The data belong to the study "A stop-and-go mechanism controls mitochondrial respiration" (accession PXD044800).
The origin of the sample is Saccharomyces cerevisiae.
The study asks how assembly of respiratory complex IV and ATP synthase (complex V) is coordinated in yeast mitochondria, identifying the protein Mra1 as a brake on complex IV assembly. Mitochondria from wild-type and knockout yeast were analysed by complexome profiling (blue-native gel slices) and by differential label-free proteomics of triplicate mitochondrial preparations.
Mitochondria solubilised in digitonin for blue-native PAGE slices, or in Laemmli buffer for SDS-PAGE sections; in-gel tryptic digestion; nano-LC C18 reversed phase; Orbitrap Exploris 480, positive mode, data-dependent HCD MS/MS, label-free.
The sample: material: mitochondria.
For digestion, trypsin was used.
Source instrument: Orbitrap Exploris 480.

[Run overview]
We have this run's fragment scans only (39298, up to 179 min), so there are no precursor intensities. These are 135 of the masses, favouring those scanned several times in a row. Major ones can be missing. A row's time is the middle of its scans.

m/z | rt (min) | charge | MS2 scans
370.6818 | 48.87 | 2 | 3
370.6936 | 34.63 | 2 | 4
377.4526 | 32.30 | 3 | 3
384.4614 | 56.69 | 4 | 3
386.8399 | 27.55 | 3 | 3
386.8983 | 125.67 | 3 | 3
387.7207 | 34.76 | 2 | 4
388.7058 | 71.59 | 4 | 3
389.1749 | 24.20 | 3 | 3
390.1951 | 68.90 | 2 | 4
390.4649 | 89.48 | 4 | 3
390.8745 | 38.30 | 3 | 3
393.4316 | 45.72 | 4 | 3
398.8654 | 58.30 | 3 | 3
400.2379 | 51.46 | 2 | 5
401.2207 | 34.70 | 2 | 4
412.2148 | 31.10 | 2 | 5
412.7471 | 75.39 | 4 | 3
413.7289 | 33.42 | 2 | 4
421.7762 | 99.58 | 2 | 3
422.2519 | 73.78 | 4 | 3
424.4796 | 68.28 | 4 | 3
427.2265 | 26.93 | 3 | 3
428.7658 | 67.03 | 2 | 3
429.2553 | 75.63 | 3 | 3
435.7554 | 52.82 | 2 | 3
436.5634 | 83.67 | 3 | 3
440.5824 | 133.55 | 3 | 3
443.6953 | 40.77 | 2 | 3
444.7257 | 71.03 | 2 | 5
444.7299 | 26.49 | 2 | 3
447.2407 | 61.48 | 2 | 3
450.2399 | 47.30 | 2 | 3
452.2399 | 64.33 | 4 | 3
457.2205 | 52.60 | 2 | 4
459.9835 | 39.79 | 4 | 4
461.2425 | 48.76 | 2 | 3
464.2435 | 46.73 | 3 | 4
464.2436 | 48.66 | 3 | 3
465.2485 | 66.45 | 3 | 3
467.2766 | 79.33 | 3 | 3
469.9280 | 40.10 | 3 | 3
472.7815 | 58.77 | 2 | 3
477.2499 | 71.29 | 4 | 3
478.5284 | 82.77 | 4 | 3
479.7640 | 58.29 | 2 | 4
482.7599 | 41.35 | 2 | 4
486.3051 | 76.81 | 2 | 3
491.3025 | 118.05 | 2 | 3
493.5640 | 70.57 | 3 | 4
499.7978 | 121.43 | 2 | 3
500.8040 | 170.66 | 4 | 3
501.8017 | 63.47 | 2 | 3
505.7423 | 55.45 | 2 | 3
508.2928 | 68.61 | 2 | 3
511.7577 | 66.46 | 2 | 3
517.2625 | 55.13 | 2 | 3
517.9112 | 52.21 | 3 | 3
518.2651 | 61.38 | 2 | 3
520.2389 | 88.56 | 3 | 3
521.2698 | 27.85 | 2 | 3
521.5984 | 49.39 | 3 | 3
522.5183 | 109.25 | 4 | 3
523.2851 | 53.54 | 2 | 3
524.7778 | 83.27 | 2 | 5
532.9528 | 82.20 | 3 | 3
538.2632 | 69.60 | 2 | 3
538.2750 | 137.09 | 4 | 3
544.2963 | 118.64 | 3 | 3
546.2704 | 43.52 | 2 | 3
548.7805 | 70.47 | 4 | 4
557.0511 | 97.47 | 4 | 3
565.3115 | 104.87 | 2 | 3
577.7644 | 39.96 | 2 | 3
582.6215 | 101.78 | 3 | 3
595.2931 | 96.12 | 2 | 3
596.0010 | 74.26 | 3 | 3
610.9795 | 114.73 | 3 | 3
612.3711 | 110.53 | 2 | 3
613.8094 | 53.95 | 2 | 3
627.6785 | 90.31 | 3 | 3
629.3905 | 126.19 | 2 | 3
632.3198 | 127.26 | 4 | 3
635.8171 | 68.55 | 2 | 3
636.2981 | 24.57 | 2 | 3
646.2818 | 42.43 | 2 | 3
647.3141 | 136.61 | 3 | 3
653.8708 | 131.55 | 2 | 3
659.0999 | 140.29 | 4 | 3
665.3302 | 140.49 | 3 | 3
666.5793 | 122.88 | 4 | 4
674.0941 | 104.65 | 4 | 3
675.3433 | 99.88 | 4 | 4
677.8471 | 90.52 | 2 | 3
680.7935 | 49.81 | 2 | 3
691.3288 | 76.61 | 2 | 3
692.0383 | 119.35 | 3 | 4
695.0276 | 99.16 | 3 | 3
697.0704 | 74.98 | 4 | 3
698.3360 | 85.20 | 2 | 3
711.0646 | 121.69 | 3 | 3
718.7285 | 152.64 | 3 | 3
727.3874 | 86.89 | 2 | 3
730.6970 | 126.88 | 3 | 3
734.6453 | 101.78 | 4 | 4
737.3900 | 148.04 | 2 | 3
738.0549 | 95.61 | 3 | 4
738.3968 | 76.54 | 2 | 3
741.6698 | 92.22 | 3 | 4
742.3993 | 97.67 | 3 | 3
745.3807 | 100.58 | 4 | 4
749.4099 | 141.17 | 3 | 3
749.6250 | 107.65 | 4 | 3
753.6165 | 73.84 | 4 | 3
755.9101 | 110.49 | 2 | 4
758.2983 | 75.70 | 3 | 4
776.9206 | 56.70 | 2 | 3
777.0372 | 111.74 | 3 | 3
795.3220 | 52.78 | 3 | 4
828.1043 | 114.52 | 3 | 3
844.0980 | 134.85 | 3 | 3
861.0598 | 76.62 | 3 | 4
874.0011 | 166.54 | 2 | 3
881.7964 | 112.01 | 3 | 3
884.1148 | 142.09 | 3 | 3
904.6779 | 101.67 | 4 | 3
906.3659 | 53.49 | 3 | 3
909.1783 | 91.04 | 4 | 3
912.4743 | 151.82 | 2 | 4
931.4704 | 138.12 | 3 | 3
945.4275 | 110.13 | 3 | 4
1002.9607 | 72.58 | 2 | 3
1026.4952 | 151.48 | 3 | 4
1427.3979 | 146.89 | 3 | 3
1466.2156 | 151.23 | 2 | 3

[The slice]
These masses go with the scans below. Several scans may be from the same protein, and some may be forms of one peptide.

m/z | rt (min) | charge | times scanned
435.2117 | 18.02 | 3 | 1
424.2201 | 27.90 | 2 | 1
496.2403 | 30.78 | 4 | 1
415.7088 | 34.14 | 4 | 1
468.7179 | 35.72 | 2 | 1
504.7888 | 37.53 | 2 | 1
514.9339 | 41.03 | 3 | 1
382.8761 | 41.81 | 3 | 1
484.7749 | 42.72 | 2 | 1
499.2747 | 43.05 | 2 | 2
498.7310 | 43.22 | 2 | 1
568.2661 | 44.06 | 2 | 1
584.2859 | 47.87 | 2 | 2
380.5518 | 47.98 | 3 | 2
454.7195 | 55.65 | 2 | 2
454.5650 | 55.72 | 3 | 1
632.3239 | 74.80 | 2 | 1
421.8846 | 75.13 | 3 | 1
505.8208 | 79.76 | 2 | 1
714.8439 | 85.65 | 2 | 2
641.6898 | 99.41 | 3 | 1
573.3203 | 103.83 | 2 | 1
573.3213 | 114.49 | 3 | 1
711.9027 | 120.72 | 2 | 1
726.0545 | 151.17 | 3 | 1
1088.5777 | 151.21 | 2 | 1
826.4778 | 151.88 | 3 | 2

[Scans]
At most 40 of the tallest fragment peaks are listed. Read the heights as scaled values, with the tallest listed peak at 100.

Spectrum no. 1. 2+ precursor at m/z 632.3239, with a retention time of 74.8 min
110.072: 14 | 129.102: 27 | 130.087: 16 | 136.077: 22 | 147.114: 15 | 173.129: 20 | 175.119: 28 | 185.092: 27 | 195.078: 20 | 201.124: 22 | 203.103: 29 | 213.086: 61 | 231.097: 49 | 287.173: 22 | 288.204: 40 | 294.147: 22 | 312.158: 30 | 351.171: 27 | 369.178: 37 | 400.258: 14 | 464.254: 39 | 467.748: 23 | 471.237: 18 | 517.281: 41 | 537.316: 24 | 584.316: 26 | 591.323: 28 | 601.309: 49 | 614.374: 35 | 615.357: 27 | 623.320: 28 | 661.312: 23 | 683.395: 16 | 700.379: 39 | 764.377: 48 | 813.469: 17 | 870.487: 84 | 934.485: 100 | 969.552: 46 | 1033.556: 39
Labelled peaks: 147.114 (y1), 294.147 (y2), 351.171 (y3), 464.254 (y4), 601.309 (y5), 764.377 (y6), 934.485 (y8), 467.748 (y8++), 1033.556 (y9), 517.281 (y9++), 231.097 (b2), 129.102 (y1-H2O), 130.087 (y1-NH3), 287.173 (y3-CH4SO), 400.258 (y4-CH4SO), 537.316 (y5-CH4SO), 700.379 (y6-CH4SO), 813.469 (y7-CH4SO), 870.487 (y8-CH4SO), 969.552 (y9-CH4SO), 213.086 (b2-H2O), 312.158 (b3-H2O), 369.178 (b4-H2O), 203.103 (a2), 623.320 (precursor-H2O++), 173.129 (int TV-CO), 201.124 (int TV), 471.237 (int GLYH), 110.072 (immonium H), 136.077 (immonium Y)
Leading candidate: ETVGLYHLGM[Oxidation]K (prob. 99%)

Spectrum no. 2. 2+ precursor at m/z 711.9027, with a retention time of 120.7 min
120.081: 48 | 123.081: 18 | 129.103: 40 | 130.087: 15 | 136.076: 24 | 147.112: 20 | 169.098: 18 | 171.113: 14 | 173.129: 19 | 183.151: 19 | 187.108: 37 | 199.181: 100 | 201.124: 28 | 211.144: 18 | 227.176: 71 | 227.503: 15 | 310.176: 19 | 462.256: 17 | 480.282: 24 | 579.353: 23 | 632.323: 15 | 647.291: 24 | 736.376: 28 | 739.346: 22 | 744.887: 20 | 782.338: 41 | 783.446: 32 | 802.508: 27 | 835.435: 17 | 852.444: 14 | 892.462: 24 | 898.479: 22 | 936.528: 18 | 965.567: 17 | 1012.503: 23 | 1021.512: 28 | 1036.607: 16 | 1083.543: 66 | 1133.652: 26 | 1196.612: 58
Labelled peaks: 147.112 (y1), 310.176 (y2), 480.282 (y4), 579.353 (y5), 783.446 (y7), 898.479 (y8), 1012.503 (y9), 1083.543 (y10), 1196.612 (y11), 227.176 (b2), 129.103 (y1-H2O), 130.087 (y1-NH3), 199.181 (a2), 171.113 (int GL), 120.081 (immonium F), 136.076 (immonium Y)
Leading candidate: LIIANDGFVGLYK (prob. 99%)

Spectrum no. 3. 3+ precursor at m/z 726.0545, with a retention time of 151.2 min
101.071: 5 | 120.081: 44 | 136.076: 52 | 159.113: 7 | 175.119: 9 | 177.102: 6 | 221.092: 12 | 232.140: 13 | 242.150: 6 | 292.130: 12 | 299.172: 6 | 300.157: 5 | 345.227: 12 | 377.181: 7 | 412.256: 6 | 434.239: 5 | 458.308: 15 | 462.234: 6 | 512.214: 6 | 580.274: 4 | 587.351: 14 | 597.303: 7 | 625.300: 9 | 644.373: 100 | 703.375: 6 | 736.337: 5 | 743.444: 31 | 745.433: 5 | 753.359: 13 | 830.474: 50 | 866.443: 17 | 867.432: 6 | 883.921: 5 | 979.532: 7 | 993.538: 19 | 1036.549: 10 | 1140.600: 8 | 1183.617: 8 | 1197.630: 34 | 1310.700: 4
Labelled peaks: 175.119 (y1), 232.140 (y2), 345.227 (y3), 458.308 (y4), 587.351 (y5), 644.373 (y6), 743.444 (y7), 830.474 (y8), 993.538 (y9), 1140.600 (y10), 1197.630 (y11), 1310.700 (y12), 221.092 (b2), 292.130 (b3), 512.214 (b5), 625.300 (b6), 753.359 (b7), 866.443 (b8), 979.532 (b9), 1036.549 (b10), 1183.617 (b11), 736.337 (b7-NH3), 597.303 (a6), 242.150 (int IQ), 299.172 (int GIQ), 300.157 (int GEI), 412.256 (int GIQL), 462.234 (int YGIQ), 101.071 (immonium Q), 120.081 (immonium F), 136.076 (immonium Y)
Leading candidate: YGAYGIQLIGFYSVGEIIGR (prob. 99%)

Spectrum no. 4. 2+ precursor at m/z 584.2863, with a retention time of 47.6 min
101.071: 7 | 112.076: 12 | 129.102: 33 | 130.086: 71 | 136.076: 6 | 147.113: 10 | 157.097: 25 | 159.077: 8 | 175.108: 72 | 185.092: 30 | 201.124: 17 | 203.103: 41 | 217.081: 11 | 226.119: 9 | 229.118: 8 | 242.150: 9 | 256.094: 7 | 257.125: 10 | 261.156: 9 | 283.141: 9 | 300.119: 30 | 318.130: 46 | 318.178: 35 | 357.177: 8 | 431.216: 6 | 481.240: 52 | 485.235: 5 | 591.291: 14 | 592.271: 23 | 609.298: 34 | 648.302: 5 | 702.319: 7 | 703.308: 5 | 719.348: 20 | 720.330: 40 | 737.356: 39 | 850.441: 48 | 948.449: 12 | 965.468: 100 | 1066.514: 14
Labelled peaks: 147.113 (y1), 261.156 (y2), 318.178 (y3), 481.240 (y4), 609.298 (y5), 737.356 (y6), 850.441 (y7), 965.468 (y8), 1066.514 (y9), 203.103 (b2), 318.130 (b3), 431.216 (b4), 129.102 (y1-H2O), 130.086 (y1-NH3), 592.271 (y5-NH3), 720.330 (y6-NH3), 948.449 (y8-NH3), 185.092 (b2-H2O), 300.119 (b3-H2O), 175.108 (a2), 201.124 (int DL-CO), 217.081 (int TD), 229.118 (int DL), 242.150 (int LQ), 257.125 (int QQ), 357.177 (int DLQ), 485.235 (int DLQQ), 101.071 (immonium Q), 136.076 (immonium Y)
Leading candidate: TTDLQQYGNK (prob. 99%)

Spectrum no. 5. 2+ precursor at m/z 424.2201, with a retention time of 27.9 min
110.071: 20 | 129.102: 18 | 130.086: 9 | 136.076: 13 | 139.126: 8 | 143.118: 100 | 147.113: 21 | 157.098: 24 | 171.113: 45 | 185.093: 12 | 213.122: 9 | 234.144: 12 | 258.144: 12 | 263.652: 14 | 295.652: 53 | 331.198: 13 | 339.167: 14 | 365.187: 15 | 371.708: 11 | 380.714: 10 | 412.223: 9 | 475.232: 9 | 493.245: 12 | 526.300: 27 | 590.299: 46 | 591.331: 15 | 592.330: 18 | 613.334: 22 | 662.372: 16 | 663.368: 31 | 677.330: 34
Labelled peaks: 147.113 (y1), 365.187 (y3), 493.245 (y4), 590.299 (y5), 295.652 (y5++), 677.330 (y6), 339.167 (y6++), 171.113 (b2), 258.144 (b3), 129.102 (y1-H2O), 130.086 (y1-NH3), 475.232 (y4-H2O), 526.300 (y5-CH4SO), 263.652 (y5-CH4SO++), 613.334 (y6-CH4SO), 143.118 (a2), 157.098 (int SP-CO), 185.093 (int SP)
Leading candidate: GLSPQM[Oxidation]AK (prob. 99%)

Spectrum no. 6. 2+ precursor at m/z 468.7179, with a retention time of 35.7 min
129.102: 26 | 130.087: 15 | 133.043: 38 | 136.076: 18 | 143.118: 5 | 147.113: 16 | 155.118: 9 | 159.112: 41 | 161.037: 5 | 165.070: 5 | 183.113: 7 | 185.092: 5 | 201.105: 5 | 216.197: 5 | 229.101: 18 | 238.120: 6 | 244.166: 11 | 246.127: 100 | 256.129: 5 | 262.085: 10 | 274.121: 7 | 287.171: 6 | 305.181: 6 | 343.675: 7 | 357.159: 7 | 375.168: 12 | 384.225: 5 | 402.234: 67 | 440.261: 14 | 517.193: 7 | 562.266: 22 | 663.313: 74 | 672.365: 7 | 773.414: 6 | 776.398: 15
Labelled peaks: 147.113 (y1), 305.181 (y3), 402.234 (y4), 562.266 (y5), 663.313 (y6), 776.398 (y7), 274.121 (b2), 375.168 (b3), 129.102 (y1-H2O), 130.087 (y1-NH3), 287.171 (y3-H2O), 384.225 (y4-H2O), 357.159 (b3-H2O), 517.193 (b4-H2O), 133.043 (a1), 246.127 (a2), 185.092 (int PS), 238.120 (int PSA-H2O), 256.129 (int PSA), 262.085 (int TC[Carbamidomethyl])
Leading candidate: C[Carbamidomethyl]LTC[Carbamidomethyl]PSAK (prob. 99%)

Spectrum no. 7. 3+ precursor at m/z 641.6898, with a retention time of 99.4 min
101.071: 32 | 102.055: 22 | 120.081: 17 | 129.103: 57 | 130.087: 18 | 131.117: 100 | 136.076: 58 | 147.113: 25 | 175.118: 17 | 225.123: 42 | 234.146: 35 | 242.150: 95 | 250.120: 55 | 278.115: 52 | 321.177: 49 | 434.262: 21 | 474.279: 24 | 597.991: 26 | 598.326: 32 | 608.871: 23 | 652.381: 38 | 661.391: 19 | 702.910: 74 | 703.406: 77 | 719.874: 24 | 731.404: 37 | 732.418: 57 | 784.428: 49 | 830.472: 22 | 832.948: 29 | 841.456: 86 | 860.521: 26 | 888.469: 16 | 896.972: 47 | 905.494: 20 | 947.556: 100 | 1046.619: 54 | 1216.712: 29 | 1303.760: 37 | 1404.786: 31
Labelled peaks: 147.113 (y1), 234.146 (y2), 321.177 (y3), 434.262 (y4), 661.391 (y6), 732.418 (y7), 860.521 (y8), 947.556 (y9), 474.279 (y9++), 1046.619 (y10), 1216.712 (y12), 608.871 (y12++), 1303.760 (y13), 652.381 (y13++), 1404.786 (y14), 702.910 (y14++), 784.428 (y15++), 841.456 (y16++), 905.494 (y17++), 242.150 (b2), 129.103 (y1-H2O), 130.087 (y1-NH3), 832.948 (y16-NH3++), 896.972 (y17-NH3++), 225.123 (b2-NH3), 250.120 (int NY-CO), 278.115 (int NY), 101.071 (immonium Q), 136.076 (immonium Y), 703.406 (y14++ isotope)
Leading candidate: IQNYTSGLVSKANLLSSK (prob. 99%)

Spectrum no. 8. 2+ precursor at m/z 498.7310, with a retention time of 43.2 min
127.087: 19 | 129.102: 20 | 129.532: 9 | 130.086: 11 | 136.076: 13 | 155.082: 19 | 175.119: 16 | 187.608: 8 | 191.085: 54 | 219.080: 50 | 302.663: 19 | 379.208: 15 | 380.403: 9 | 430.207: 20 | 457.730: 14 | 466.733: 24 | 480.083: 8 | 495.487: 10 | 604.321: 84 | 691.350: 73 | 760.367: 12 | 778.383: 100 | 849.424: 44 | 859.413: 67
Labelled peaks: 175.119 (y1), 379.208 (y3), 604.321 (y5), 302.663 (y5++), 691.350 (y6), 778.383 (y7), 849.424 (y8), 219.080 (b2), 760.367 (y7-H2O), 155.082 (b2-CH4SO), 191.085 (a2), 466.733 (precursor-CH4SO++), 430.207 (int PQFG)
Leading candidate: M[Oxidation]ASSPQFGR (prob. 99%)

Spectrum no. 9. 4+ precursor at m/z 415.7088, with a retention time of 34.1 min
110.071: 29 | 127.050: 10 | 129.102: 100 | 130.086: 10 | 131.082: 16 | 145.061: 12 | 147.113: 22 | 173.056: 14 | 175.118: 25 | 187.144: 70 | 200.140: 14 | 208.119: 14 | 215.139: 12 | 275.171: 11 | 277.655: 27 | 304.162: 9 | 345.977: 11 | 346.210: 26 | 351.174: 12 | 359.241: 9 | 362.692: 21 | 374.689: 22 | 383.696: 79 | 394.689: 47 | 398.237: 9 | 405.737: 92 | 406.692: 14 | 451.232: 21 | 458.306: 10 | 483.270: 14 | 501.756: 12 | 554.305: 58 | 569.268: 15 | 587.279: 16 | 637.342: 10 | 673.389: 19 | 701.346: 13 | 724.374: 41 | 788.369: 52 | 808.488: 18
Labelled peaks: 147.113 (y1), 275.171 (y3), 346.210 (y4), 483.270 (y5), 554.305 (y6), 277.655 (y6++), 701.346 (y7), 351.174 (y7++), 788.369 (y8), 394.689 (y8++), 451.232 (y9++), 501.756 (y10++), 200.140 (b2), 587.279 (b7), 129.102 (y1-H2O), 130.086 (y1-NH3), 637.342 (y7-CH4SO), 724.374 (y8-CH4SO), 362.692 (y8-CH4SO++), 569.268 (b7-H2O), 110.071 (immonium H)
Leading candidate: AKN[Deamidated]GAGSATLSM[Oxidation]AHAGAK (prob. 90%)

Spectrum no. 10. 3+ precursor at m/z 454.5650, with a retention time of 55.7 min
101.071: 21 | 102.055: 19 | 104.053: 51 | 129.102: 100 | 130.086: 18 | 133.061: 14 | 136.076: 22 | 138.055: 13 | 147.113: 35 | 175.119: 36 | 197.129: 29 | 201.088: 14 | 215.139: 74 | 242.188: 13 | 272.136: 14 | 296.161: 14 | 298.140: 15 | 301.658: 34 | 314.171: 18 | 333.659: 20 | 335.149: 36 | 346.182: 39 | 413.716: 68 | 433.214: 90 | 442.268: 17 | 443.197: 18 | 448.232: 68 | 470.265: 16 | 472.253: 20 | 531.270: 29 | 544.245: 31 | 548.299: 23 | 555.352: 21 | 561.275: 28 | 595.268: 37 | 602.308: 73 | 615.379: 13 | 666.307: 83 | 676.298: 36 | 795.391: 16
Labelled peaks: 175.119 (y1), 346.182 (y3), 433.214 (y4), 561.275 (y5), 676.298 (y6), 242.188 (b2), 442.268 (b4), 555.352 (b5), 272.136 (y2-NH3), 544.245 (y5-NH3), 101.071 (immonium Q), 102.055 (immonium E), 104.053 (immonium M)
Leading candidate: LKAELMDQSGNR (prob. 99%)
Further peaks fit a co-eluting peptide: ELAM[Oxidation]LC[Carbamidomethyl]R (2+), giving 314.171 (b3), 335.149 (y2), 448.232 (y3), 595.268 (y4), 666.307 (y5)

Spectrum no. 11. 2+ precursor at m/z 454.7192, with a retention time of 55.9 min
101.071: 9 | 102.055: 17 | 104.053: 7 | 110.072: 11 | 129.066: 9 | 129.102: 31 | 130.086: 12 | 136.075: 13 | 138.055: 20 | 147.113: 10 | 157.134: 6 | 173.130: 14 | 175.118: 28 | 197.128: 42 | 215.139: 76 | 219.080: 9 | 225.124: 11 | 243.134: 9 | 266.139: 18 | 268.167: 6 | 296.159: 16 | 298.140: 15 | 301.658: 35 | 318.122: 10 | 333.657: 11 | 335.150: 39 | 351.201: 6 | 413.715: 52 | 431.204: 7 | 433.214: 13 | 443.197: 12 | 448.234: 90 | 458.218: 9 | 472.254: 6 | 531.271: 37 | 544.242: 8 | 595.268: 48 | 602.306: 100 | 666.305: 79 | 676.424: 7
Labelled peaks: 175.118 (y1), 335.150 (y2), 448.234 (y3), 595.268 (y4), 298.140 (y4++), 666.305 (y5), 333.657 (y5++), 243.134 (b2), 318.122 (y2-NH3), 431.204 (y3-NH3), 531.271 (y4-CH4SO), 266.139 (y4-CH4SO++), 602.306 (y5-CH4SO), 301.658 (y5-CH4SO++), 225.124 (b2-H2O), 296.159 (b3-H2O), 443.197 (b4-H2O), 102.055 (a1), 215.139 (a2), 219.080 (int AM[Oxidation]), 104.053 (immonium M)
Leading candidate: ELAM[Oxidation]LC[Carbamidomethyl]R (prob. 99%)

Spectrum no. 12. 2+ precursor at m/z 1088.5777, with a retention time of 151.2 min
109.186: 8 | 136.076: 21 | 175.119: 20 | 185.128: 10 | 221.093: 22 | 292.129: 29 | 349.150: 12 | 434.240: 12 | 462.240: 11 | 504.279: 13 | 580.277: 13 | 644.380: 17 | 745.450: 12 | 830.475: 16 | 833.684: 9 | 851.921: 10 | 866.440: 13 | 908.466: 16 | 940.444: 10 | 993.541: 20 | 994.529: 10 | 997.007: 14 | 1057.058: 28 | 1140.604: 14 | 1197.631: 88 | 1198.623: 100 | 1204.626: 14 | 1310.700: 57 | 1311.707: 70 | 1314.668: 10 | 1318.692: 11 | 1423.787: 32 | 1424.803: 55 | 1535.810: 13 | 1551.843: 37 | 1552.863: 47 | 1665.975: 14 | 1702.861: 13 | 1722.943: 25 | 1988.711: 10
Same neutral mass as scan 3, in a different charge state and at about the same time. Recurring here: scan 3's b8, y1, y6, y8, y9, y10, y11 and y12.
Labelled peaks: 175.119 (y1), 644.380 (y6), 830.475 (y8), 993.541 (y9), 1140.604 (y10), 1197.631 (y11), 1310.700 (y12), 1423.787 (y13), 1551.843 (y14), 221.093 (b2), 292.129 (b3), 866.440 (b8), 349.150 (int GAYG), 136.076 (immonium Y), 1311.707 (y12 isotope)
Leading candidate: YGAYGIQLIGFYSVGEIIGR (prob. 99%)

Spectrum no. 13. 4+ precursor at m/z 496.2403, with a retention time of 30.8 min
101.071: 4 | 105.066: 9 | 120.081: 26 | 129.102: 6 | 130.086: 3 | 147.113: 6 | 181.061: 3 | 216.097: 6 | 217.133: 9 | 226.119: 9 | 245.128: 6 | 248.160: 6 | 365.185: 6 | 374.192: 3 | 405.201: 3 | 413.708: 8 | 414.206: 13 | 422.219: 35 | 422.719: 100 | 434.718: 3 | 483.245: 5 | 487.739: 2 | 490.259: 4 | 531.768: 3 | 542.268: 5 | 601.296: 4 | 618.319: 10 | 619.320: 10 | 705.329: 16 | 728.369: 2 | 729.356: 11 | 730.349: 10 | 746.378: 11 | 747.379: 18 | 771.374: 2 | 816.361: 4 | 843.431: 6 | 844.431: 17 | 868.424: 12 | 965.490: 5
Labelled peaks: 147.113 (y1), 771.374 (y7), 868.424 (y8), 434.718 (y8++), 965.490 (y9), 483.245 (y9++), 531.768 (y10++), 216.097 (b2), 129.102 (y1-H2O), 130.086 (y1-NH3), 101.071 (immonium Q)
Leading candidate: SQYSRPSNPPPSSAHQNK (prob. 90%)
Further peaks fit a co-eluting peptide: FPQQNQTK (2+), giving 245.128 (b2), 248.160 (y2), 490.259 (y4), 618.319 (y5), 746.378 (y6), 843.431 (y7)

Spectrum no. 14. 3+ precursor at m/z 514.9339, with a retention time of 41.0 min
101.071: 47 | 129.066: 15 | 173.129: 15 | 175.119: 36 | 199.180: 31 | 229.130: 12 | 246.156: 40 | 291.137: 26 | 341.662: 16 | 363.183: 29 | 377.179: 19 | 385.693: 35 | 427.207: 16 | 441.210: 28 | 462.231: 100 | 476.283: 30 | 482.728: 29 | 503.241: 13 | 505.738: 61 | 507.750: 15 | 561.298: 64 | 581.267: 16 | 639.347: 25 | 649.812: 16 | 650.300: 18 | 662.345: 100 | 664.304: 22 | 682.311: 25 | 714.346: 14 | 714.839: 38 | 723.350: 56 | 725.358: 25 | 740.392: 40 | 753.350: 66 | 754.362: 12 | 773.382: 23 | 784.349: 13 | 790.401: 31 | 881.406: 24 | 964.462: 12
Labelled peaks: 175.119 (y1), 507.750 (y9++), 427.207 (y7-NH3++), 649.812 (y12-H2O++), 650.300 (y12-NH3++), 199.180 (a2), 101.071 (immonium Q)
Leading candidate: IIQSSSGTETHNIR (prob. 60%)

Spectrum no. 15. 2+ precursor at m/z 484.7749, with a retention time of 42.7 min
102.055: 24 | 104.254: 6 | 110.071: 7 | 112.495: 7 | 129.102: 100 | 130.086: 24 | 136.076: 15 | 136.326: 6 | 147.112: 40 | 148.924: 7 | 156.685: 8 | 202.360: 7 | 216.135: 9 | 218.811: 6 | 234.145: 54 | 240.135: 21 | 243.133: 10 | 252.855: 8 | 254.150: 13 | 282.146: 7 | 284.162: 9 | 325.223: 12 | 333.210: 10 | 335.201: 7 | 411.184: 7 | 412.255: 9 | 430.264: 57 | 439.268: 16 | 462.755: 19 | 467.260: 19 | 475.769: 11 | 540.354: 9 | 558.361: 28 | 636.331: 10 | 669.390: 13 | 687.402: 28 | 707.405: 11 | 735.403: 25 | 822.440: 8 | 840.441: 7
Labelled peaks: 147.112 (y1), 234.145 (y2), 333.210 (y3), 430.264 (y4), 558.361 (y5), 687.402 (y6), 282.146 (b3), 411.184 (b4), 636.331 (b6), 735.403 (b7), 822.440 (b8), 129.102 (y1-H2O), 130.086 (y1-NH3), 216.135 (y2-H2O), 412.255 (y4-H2O), 540.354 (y5-H2O), 669.390 (y6-H2O), 335.201 (y6-H2O++), 254.150 (a3), 707.405 (a7), 475.769 (precursor-H2O++), 243.133 (int LE), 284.162 (int PVS), 325.223 (int KPV), 102.055 (immonium E)
Leading candidate: [Glu->pyro-Glu]-EGLEKPVSK (prob. 75%)

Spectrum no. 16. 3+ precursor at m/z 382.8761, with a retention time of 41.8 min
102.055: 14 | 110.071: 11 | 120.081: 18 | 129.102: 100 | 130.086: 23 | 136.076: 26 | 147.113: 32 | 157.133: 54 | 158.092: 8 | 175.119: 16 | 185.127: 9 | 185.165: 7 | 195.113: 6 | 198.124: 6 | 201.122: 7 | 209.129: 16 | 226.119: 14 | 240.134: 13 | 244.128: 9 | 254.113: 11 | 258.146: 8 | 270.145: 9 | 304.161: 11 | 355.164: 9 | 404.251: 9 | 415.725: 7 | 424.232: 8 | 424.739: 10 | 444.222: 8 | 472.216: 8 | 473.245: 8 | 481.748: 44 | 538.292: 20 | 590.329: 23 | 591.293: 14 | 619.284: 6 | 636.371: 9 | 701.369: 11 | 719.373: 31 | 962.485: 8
Labelled peaks: 147.113 (y1), 404.251 (y3), 590.329 (y4), 719.373 (y5), 424.232 (y6++), 962.485 (y7), 481.748 (y7++), 538.292 (y8++), 185.127 (b2), 129.102 (y1-H2O), 130.086 (y1-NH3), 258.146 (y2-H2O), 701.369 (y5-H2O), 415.725 (y6-NH3++), 473.245 (y7-NH3++), 270.145 (b5-H2O++), 157.133 (a2), 244.128 (int DK), 444.222 (int KEW), 102.055 (immonium E)
Leading candidate: ALDKEWKEK (prob. 99%)

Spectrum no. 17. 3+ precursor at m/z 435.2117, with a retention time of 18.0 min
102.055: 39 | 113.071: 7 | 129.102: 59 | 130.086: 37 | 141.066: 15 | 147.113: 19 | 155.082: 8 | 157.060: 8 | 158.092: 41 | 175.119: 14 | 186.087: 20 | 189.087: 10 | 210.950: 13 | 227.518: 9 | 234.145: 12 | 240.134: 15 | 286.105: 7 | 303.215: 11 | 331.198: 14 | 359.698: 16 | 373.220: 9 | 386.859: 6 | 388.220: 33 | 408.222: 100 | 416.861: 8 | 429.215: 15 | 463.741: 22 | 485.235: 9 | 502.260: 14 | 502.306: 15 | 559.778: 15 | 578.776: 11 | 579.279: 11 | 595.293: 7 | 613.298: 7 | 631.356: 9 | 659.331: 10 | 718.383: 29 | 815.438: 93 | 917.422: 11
Labelled peaks: 175.119 (y1), 303.215 (y2), 502.306 (y4), 631.356 (y5), 718.383 (y6), 359.698 (y6++), 815.438 (y7), 408.222 (y7++), 559.778 (y10++), 595.293 (y11++), 186.087 (b2), 463.741 (y8-H2O++), 158.092 (a2), 429.215 (precursor-H2O+++), 102.055 (immonium E)
Leading candidate: NASSEPSEAQKR (prob. 99%)

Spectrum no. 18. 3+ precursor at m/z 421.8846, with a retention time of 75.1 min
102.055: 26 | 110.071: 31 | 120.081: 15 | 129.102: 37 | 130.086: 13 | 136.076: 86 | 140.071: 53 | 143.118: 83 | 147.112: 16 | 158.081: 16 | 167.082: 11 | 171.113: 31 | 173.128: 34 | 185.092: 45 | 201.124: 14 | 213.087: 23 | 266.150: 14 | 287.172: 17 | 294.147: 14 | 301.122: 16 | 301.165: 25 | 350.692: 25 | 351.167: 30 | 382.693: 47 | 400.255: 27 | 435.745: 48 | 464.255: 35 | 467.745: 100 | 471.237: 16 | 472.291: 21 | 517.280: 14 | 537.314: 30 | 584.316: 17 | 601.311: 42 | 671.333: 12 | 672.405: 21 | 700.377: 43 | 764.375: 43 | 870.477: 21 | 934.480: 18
Same neutral mass as scan 1, in a different charge state and at about the same time. The peaks in common include scan 1's y2, y3, y4, y5, y6, y8, y8++ and y9++.
Labelled peaks: 147.112 (y1), 294.147 (y2), 351.167 (y3), 464.255 (y4), 601.311 (y5), 301.165 (y5++), 764.375 (y6), 382.693 (y6++), 934.480 (y8), 467.745 (y8++), 517.280 (y9++), 129.102 (y1-H2O), 130.086 (y1-NH3), 287.172 (y3-CH4SO), 400.255 (y4-CH4SO), 537.314 (y5-CH4SO), 700.377 (y6-CH4SO), 350.692 (y6-CH4SO++), 870.477 (y8-CH4SO), 435.745 (y8-CH4SO++), 213.087 (b2-H2O), 102.055 (a1), 143.118 (int GL-CO), 171.113 (int GL), 173.128 (int TV-CO), 201.124 (int TV), 471.237 (int GLYH), 110.071 (immonium H), 136.076 (immonium Y)
Leading candidate: ETVGLYHLGM[Oxidation]K (prob. 99%)

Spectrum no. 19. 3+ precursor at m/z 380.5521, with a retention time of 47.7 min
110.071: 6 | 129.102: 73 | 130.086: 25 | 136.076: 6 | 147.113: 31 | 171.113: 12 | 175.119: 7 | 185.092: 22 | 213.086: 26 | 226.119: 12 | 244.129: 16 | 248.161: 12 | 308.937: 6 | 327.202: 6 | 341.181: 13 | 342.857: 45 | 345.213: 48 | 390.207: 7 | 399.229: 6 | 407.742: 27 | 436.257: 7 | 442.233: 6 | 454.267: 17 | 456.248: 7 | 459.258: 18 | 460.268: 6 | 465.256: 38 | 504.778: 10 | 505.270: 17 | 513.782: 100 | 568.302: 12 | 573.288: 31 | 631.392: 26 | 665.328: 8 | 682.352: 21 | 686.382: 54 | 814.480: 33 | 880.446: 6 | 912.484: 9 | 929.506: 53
Labelled peaks: 147.113 (y1), 248.161 (y2), 345.213 (y3), 459.258 (y4), 686.382 (y6), 814.480 (y7), 407.742 (y7++), 929.506 (y8), 465.256 (y8++), 513.782 (y9++), 342.857 (y9+++), 454.267 (b4), 129.102 (y1-H2O), 130.086 (y1-NH3), 327.202 (y3-H2O), 442.233 (y4-NH3), 399.229 (y7-NH3++), 912.484 (y8-NH3), 456.248 (y8-H2O++), 504.778 (y9-H2O++), 505.270 (y9-NH3++), 436.257 (b4-H2O), 185.092 (int PD-CO), 213.086 (int PD), 244.129 (int DK), 341.181 (int PDK), 682.352 (int PDKINN)
Leading candidate: LPDKINNPTK (prob. 99%)

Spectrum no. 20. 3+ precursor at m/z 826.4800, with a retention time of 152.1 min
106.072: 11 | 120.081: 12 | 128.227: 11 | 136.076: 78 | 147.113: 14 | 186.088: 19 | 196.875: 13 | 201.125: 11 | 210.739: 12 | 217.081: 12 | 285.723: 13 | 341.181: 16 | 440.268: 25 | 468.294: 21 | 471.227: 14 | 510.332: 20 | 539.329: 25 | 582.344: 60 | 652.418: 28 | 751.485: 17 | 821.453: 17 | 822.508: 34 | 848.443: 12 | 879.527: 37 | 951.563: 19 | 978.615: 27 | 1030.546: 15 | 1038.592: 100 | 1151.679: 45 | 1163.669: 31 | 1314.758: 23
Labelled peaks: 147.113 (y1), 468.294 (y4), 539.329 (y5), 652.418 (y6), 751.485 (y7), 822.508 (y8), 951.563 (y9), 1038.592 (y10), 1151.679 (y11), 1314.758 (y12), 510.332 (b5), 879.527 (b9), 978.615 (b10), 1163.669 (b12), 201.125 (y2-NH3), 186.088 (int NA), 217.081 (int SE), 136.076 (immonium Y)
Leading candidate: LPTVVLNAAVNAYISEAVLAHIAK (prob. 90%)

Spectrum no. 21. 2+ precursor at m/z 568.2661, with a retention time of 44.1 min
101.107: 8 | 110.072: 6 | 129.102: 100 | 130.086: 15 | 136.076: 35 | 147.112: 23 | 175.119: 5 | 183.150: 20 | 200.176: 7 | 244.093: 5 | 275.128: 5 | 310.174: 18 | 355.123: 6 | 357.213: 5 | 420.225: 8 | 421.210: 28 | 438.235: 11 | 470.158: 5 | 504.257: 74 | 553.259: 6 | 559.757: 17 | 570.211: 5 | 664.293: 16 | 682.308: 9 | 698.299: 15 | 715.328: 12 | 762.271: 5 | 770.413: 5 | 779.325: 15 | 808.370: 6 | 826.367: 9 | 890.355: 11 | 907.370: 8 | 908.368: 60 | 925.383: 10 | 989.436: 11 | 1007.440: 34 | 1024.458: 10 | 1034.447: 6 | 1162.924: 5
Labelled peaks: 147.112 (y1), 420.225 (y3), 1007.440 (y8), 989.436 (b8), 129.102 (y1-H2O), 130.086 (y1-NH3), 698.299 (b6-H2O), 101.107 (a1), 559.757 (precursor-NH3++), 110.072 (immonium H)
Leading candidate: KTSHM[Oxidation]DC[Carbamidomethyl]IK (prob. 40%)

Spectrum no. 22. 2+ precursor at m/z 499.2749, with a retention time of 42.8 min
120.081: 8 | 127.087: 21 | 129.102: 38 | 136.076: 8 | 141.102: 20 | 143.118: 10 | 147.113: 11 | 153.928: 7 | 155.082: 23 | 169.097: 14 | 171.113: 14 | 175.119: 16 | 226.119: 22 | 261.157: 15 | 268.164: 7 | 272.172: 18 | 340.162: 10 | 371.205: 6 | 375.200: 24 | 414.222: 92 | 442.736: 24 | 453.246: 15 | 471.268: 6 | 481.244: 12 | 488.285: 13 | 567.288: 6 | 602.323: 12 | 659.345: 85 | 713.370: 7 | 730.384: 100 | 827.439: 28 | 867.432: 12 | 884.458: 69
Labelled peaks: 147.113 (y1), 261.157 (y2), 375.200 (y3), 488.285 (y4), 602.323 (y5), 659.345 (y6), 730.384 (y7), 827.439 (y8), 414.222 (y8++), 884.458 (y9), 442.736 (y9++), 171.113 (b2), 268.164 (b3), 129.102 (y1-H2O), 713.370 (y7-NH3), 867.432 (y9-NH3), 143.118 (a2), 127.087 (int GP-CO), 141.102 (int PA-CO), 155.082 (int GP), 169.097 (int PA), 226.119 (int GPA), 340.162 (int PAGN), 453.246 (int PAGNI), 567.288 (int PAGNIN)
Leading candidate: IGPAGNINNK (prob. 99%)

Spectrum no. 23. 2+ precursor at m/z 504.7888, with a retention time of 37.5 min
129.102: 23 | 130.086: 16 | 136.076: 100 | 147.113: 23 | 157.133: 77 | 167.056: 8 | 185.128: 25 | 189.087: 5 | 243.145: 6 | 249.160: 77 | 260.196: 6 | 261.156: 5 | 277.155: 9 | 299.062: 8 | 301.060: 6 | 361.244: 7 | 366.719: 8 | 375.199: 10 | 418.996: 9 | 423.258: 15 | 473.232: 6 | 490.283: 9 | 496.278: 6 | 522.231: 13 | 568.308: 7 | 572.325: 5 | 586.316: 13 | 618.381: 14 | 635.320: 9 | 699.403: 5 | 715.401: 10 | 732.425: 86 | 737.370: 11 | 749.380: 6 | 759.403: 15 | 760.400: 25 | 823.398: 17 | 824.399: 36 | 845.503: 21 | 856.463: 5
Labelled peaks: 147.113 (y1), 260.196 (y2), 361.244 (y3), 490.283 (y4), 618.381 (y5), 732.425 (y6), 366.719 (y6++), 845.503 (y7), 423.258 (y7++), 277.155 (b2), 749.380 (b6), 375.199 (b6++), 129.102 (y1-H2O), 130.086 (y1-NH3), 715.401 (y6-NH3), 249.160 (a2), 496.278 (precursor-NH3++), 243.145 (int NK), 473.232 (int NKET), 136.076 (immonium Y)
Leading candidate: YINKETLK (prob. 99%)

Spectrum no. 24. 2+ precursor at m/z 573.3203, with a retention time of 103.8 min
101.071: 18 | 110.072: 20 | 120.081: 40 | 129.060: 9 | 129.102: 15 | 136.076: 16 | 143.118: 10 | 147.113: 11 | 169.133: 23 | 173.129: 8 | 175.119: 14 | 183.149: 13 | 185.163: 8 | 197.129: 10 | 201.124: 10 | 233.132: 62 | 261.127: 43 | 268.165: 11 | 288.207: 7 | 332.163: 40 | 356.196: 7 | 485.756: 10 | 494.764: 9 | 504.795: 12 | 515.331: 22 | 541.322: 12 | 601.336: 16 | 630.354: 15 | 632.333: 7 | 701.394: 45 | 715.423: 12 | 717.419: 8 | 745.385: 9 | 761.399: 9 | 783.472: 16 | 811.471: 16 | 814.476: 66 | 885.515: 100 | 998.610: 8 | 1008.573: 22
Labelled peaks: 175.119 (y1), 288.207 (y2), 515.331 (y4), 630.354 (y5), 701.394 (y6), 814.476 (y7), 885.515 (y8), 998.610 (y9), 261.127 (b2), 332.163 (b3), 197.129 (b2-CH4SO), 268.165 (b3-CH4SO), 233.132 (a2), 541.322 (precursor-CH4SO++)
Leading candidate: M[Oxidation]LALADNILR (prob. 99%)

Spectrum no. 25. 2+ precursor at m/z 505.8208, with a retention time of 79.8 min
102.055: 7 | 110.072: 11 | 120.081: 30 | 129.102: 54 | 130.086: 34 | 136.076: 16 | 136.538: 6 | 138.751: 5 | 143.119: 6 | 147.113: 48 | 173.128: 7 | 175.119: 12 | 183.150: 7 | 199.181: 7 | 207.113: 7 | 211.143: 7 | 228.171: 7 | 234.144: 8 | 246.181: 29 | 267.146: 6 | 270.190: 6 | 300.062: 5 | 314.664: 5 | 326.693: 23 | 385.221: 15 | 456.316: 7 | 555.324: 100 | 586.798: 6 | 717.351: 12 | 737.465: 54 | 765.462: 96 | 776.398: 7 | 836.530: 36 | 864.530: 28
Labelled peaks: 147.113 (y1), 246.181 (y2), 456.316 (y4), 270.190 (b2), 385.221 (b3), 555.324 (b5), 326.693 (b6++), 765.462 (b7), 864.530 (b8), 129.102 (y1-H2O), 130.086 (y1-NH3), 228.171 (y2-H2O), 737.465 (a7), 836.530 (a8), 183.150 (int LP-CO), 211.143 (int LP)
Leading candidate: RLN[Deamidated]GLPIVK (prob. 98%)

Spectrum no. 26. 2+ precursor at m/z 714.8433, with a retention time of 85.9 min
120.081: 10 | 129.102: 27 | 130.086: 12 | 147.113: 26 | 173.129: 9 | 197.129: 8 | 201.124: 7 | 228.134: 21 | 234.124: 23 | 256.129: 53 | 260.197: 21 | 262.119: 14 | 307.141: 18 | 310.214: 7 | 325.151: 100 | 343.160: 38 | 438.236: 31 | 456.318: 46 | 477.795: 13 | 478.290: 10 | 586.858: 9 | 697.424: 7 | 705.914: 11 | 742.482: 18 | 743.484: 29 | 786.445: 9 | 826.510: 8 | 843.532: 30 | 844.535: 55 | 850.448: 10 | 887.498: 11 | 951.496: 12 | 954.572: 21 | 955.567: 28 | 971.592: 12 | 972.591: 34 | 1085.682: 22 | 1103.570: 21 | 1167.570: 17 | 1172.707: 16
Labelled peaks: 850.448 (y8), 951.496 (y9), 1167.570 (y11), 262.119 (b2), 786.445 (y8-CH4SO), 887.498 (y9-CH4SO), 1103.570 (y11-CH4SO), 234.124 (a2), 120.081 (immonium F)
Leading candidate: NFSETSALAM[Oxidation]SVR (prob. 90%)

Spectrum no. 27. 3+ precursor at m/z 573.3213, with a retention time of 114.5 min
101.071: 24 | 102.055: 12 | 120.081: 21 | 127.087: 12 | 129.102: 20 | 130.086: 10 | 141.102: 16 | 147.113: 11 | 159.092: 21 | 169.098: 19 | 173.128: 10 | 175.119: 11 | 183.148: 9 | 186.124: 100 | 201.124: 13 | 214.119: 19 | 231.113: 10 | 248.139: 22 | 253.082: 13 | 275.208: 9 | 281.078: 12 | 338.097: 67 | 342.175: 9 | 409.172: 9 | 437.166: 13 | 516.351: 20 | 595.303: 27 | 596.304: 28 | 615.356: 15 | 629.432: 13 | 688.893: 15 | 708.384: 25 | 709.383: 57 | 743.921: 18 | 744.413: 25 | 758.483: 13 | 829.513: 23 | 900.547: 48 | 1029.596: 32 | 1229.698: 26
Labelled peaks: 147.113 (y1), 275.208 (y2), 516.351 (y4), 629.432 (y5), 758.483 (y6), 829.513 (y7), 900.547 (y8), 1029.596 (y9), 1229.698 (y11), 615.356 (y11++), 688.893 (y12++), 214.119 (b2), 342.175 (b3), 129.102 (y1-H2O), 130.086 (y1-NH3), 743.921 (y13-H2O++), 744.413 (y13-NH3++), 186.124 (a2), 173.128 (int SL-CO), 201.124 (int SL), 101.071 (immonium Q), 102.055 (immonium E), 120.081 (immonium F)
Leading candidate: NVQFSLEAAEILQKK (prob. 99%)

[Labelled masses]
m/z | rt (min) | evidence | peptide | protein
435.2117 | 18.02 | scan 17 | NASSEPSEAQKR | OM45
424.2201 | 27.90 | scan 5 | GLSPQM[Oxidation]AK | LSC2
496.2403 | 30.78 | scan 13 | SQYSRPSNPPPSSAHQNK | CPP1
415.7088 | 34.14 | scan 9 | AKN[Deamidated]GAGSATLSM[Oxidation]AHAGAK | MDH1
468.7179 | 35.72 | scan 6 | C[Carbamidomethyl]LTC[Carbamidomethyl]PSAK | MRPL3
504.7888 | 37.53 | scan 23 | YINKETLK | MPC1
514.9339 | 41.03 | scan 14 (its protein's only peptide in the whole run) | IIQSSSGTETHNIR (uncertain) | ATP25, if the peptide is right (rests on one peptide)
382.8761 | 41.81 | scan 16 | ALDKEWKEK | MPC1
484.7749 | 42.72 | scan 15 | [Glu->pyro-Glu]-EGLEKPVSK (uncertain) | MRPL3, if the peptide is right
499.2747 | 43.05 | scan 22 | IGPAGNINNK | VAR1
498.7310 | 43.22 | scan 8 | M[Oxidation]ASSPQFGR | MIA40
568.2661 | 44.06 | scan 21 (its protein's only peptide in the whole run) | KTSHM[Oxidation]DC[Carbamidomethyl]IK (only a guess) | TF of Bos taurus, a contaminant, if the peptide is right (rests on one peptide)
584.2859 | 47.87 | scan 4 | TTDLQQYGNK | FMP10
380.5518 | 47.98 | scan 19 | LPDKINNPTK | MRPL3
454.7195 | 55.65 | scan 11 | ELAM[Oxidation]LC[Carbamidomethyl]R | MRPL3
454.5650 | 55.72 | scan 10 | LKAELMDQSGNR | FMP10
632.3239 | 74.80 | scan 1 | ETVGLYHLGM[Oxidation]K | FMP10
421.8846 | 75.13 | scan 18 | ETVGLYHLGM[Oxidation]K | FMP10
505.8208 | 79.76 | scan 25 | RLN[Deamidated]GLPIVK | FMP10
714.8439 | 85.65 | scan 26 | NFSETSALAM[Oxidation]SVR | MRPL3
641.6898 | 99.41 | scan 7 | IQNYTSGLVSKANLLSSK | ATP20
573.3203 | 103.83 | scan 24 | M[Oxidation]LALADNILR | NCE102
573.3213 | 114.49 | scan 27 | NVQFSLEAAEILQKK | PDB1
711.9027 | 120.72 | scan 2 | LIIANDGFVGLYK | FLX1
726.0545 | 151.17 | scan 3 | YGAYGIQLIGFYSVGEIIGR | ATP20
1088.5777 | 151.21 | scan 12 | YGAYGIQLIGFYSVGEIIGR | ATP20
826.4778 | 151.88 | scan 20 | LPTVVLNAAVNAYISEAVLAHIAK | MRPL3

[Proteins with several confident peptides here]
- Scans 1, 4, 10, 18 and 25: 4 peptides of Uncharacterized mitochondrial membrane protein FMP10 (FMP10, P40098). These scans cover residues 80-88, 132-142, 201-210 and 213-224 of its 244 residues.
- Scans 3, 7 and 12: 2 peptides of ATP synthase subunit g, mitochondrial (ATP20, Q12233). These scans cover residues 5-22 and 87-106 of its 115 residues.
- Scans 6, 11, 19, 20 and 26: 5 peptides of Large ribosomal subunit protein mL44 (MRPL3, P36516). These scans cover residues 119-136, 178-201, 249-261 and 306-312 of its 390 residues. Scan 15 may belong here too.
- Scans 16 and 23: 2 peptides of Mitochondrial pyruvate carrier 1 (MPC1, P53157). These scans cover residues 17-24 and 116-124 of its 130 residues.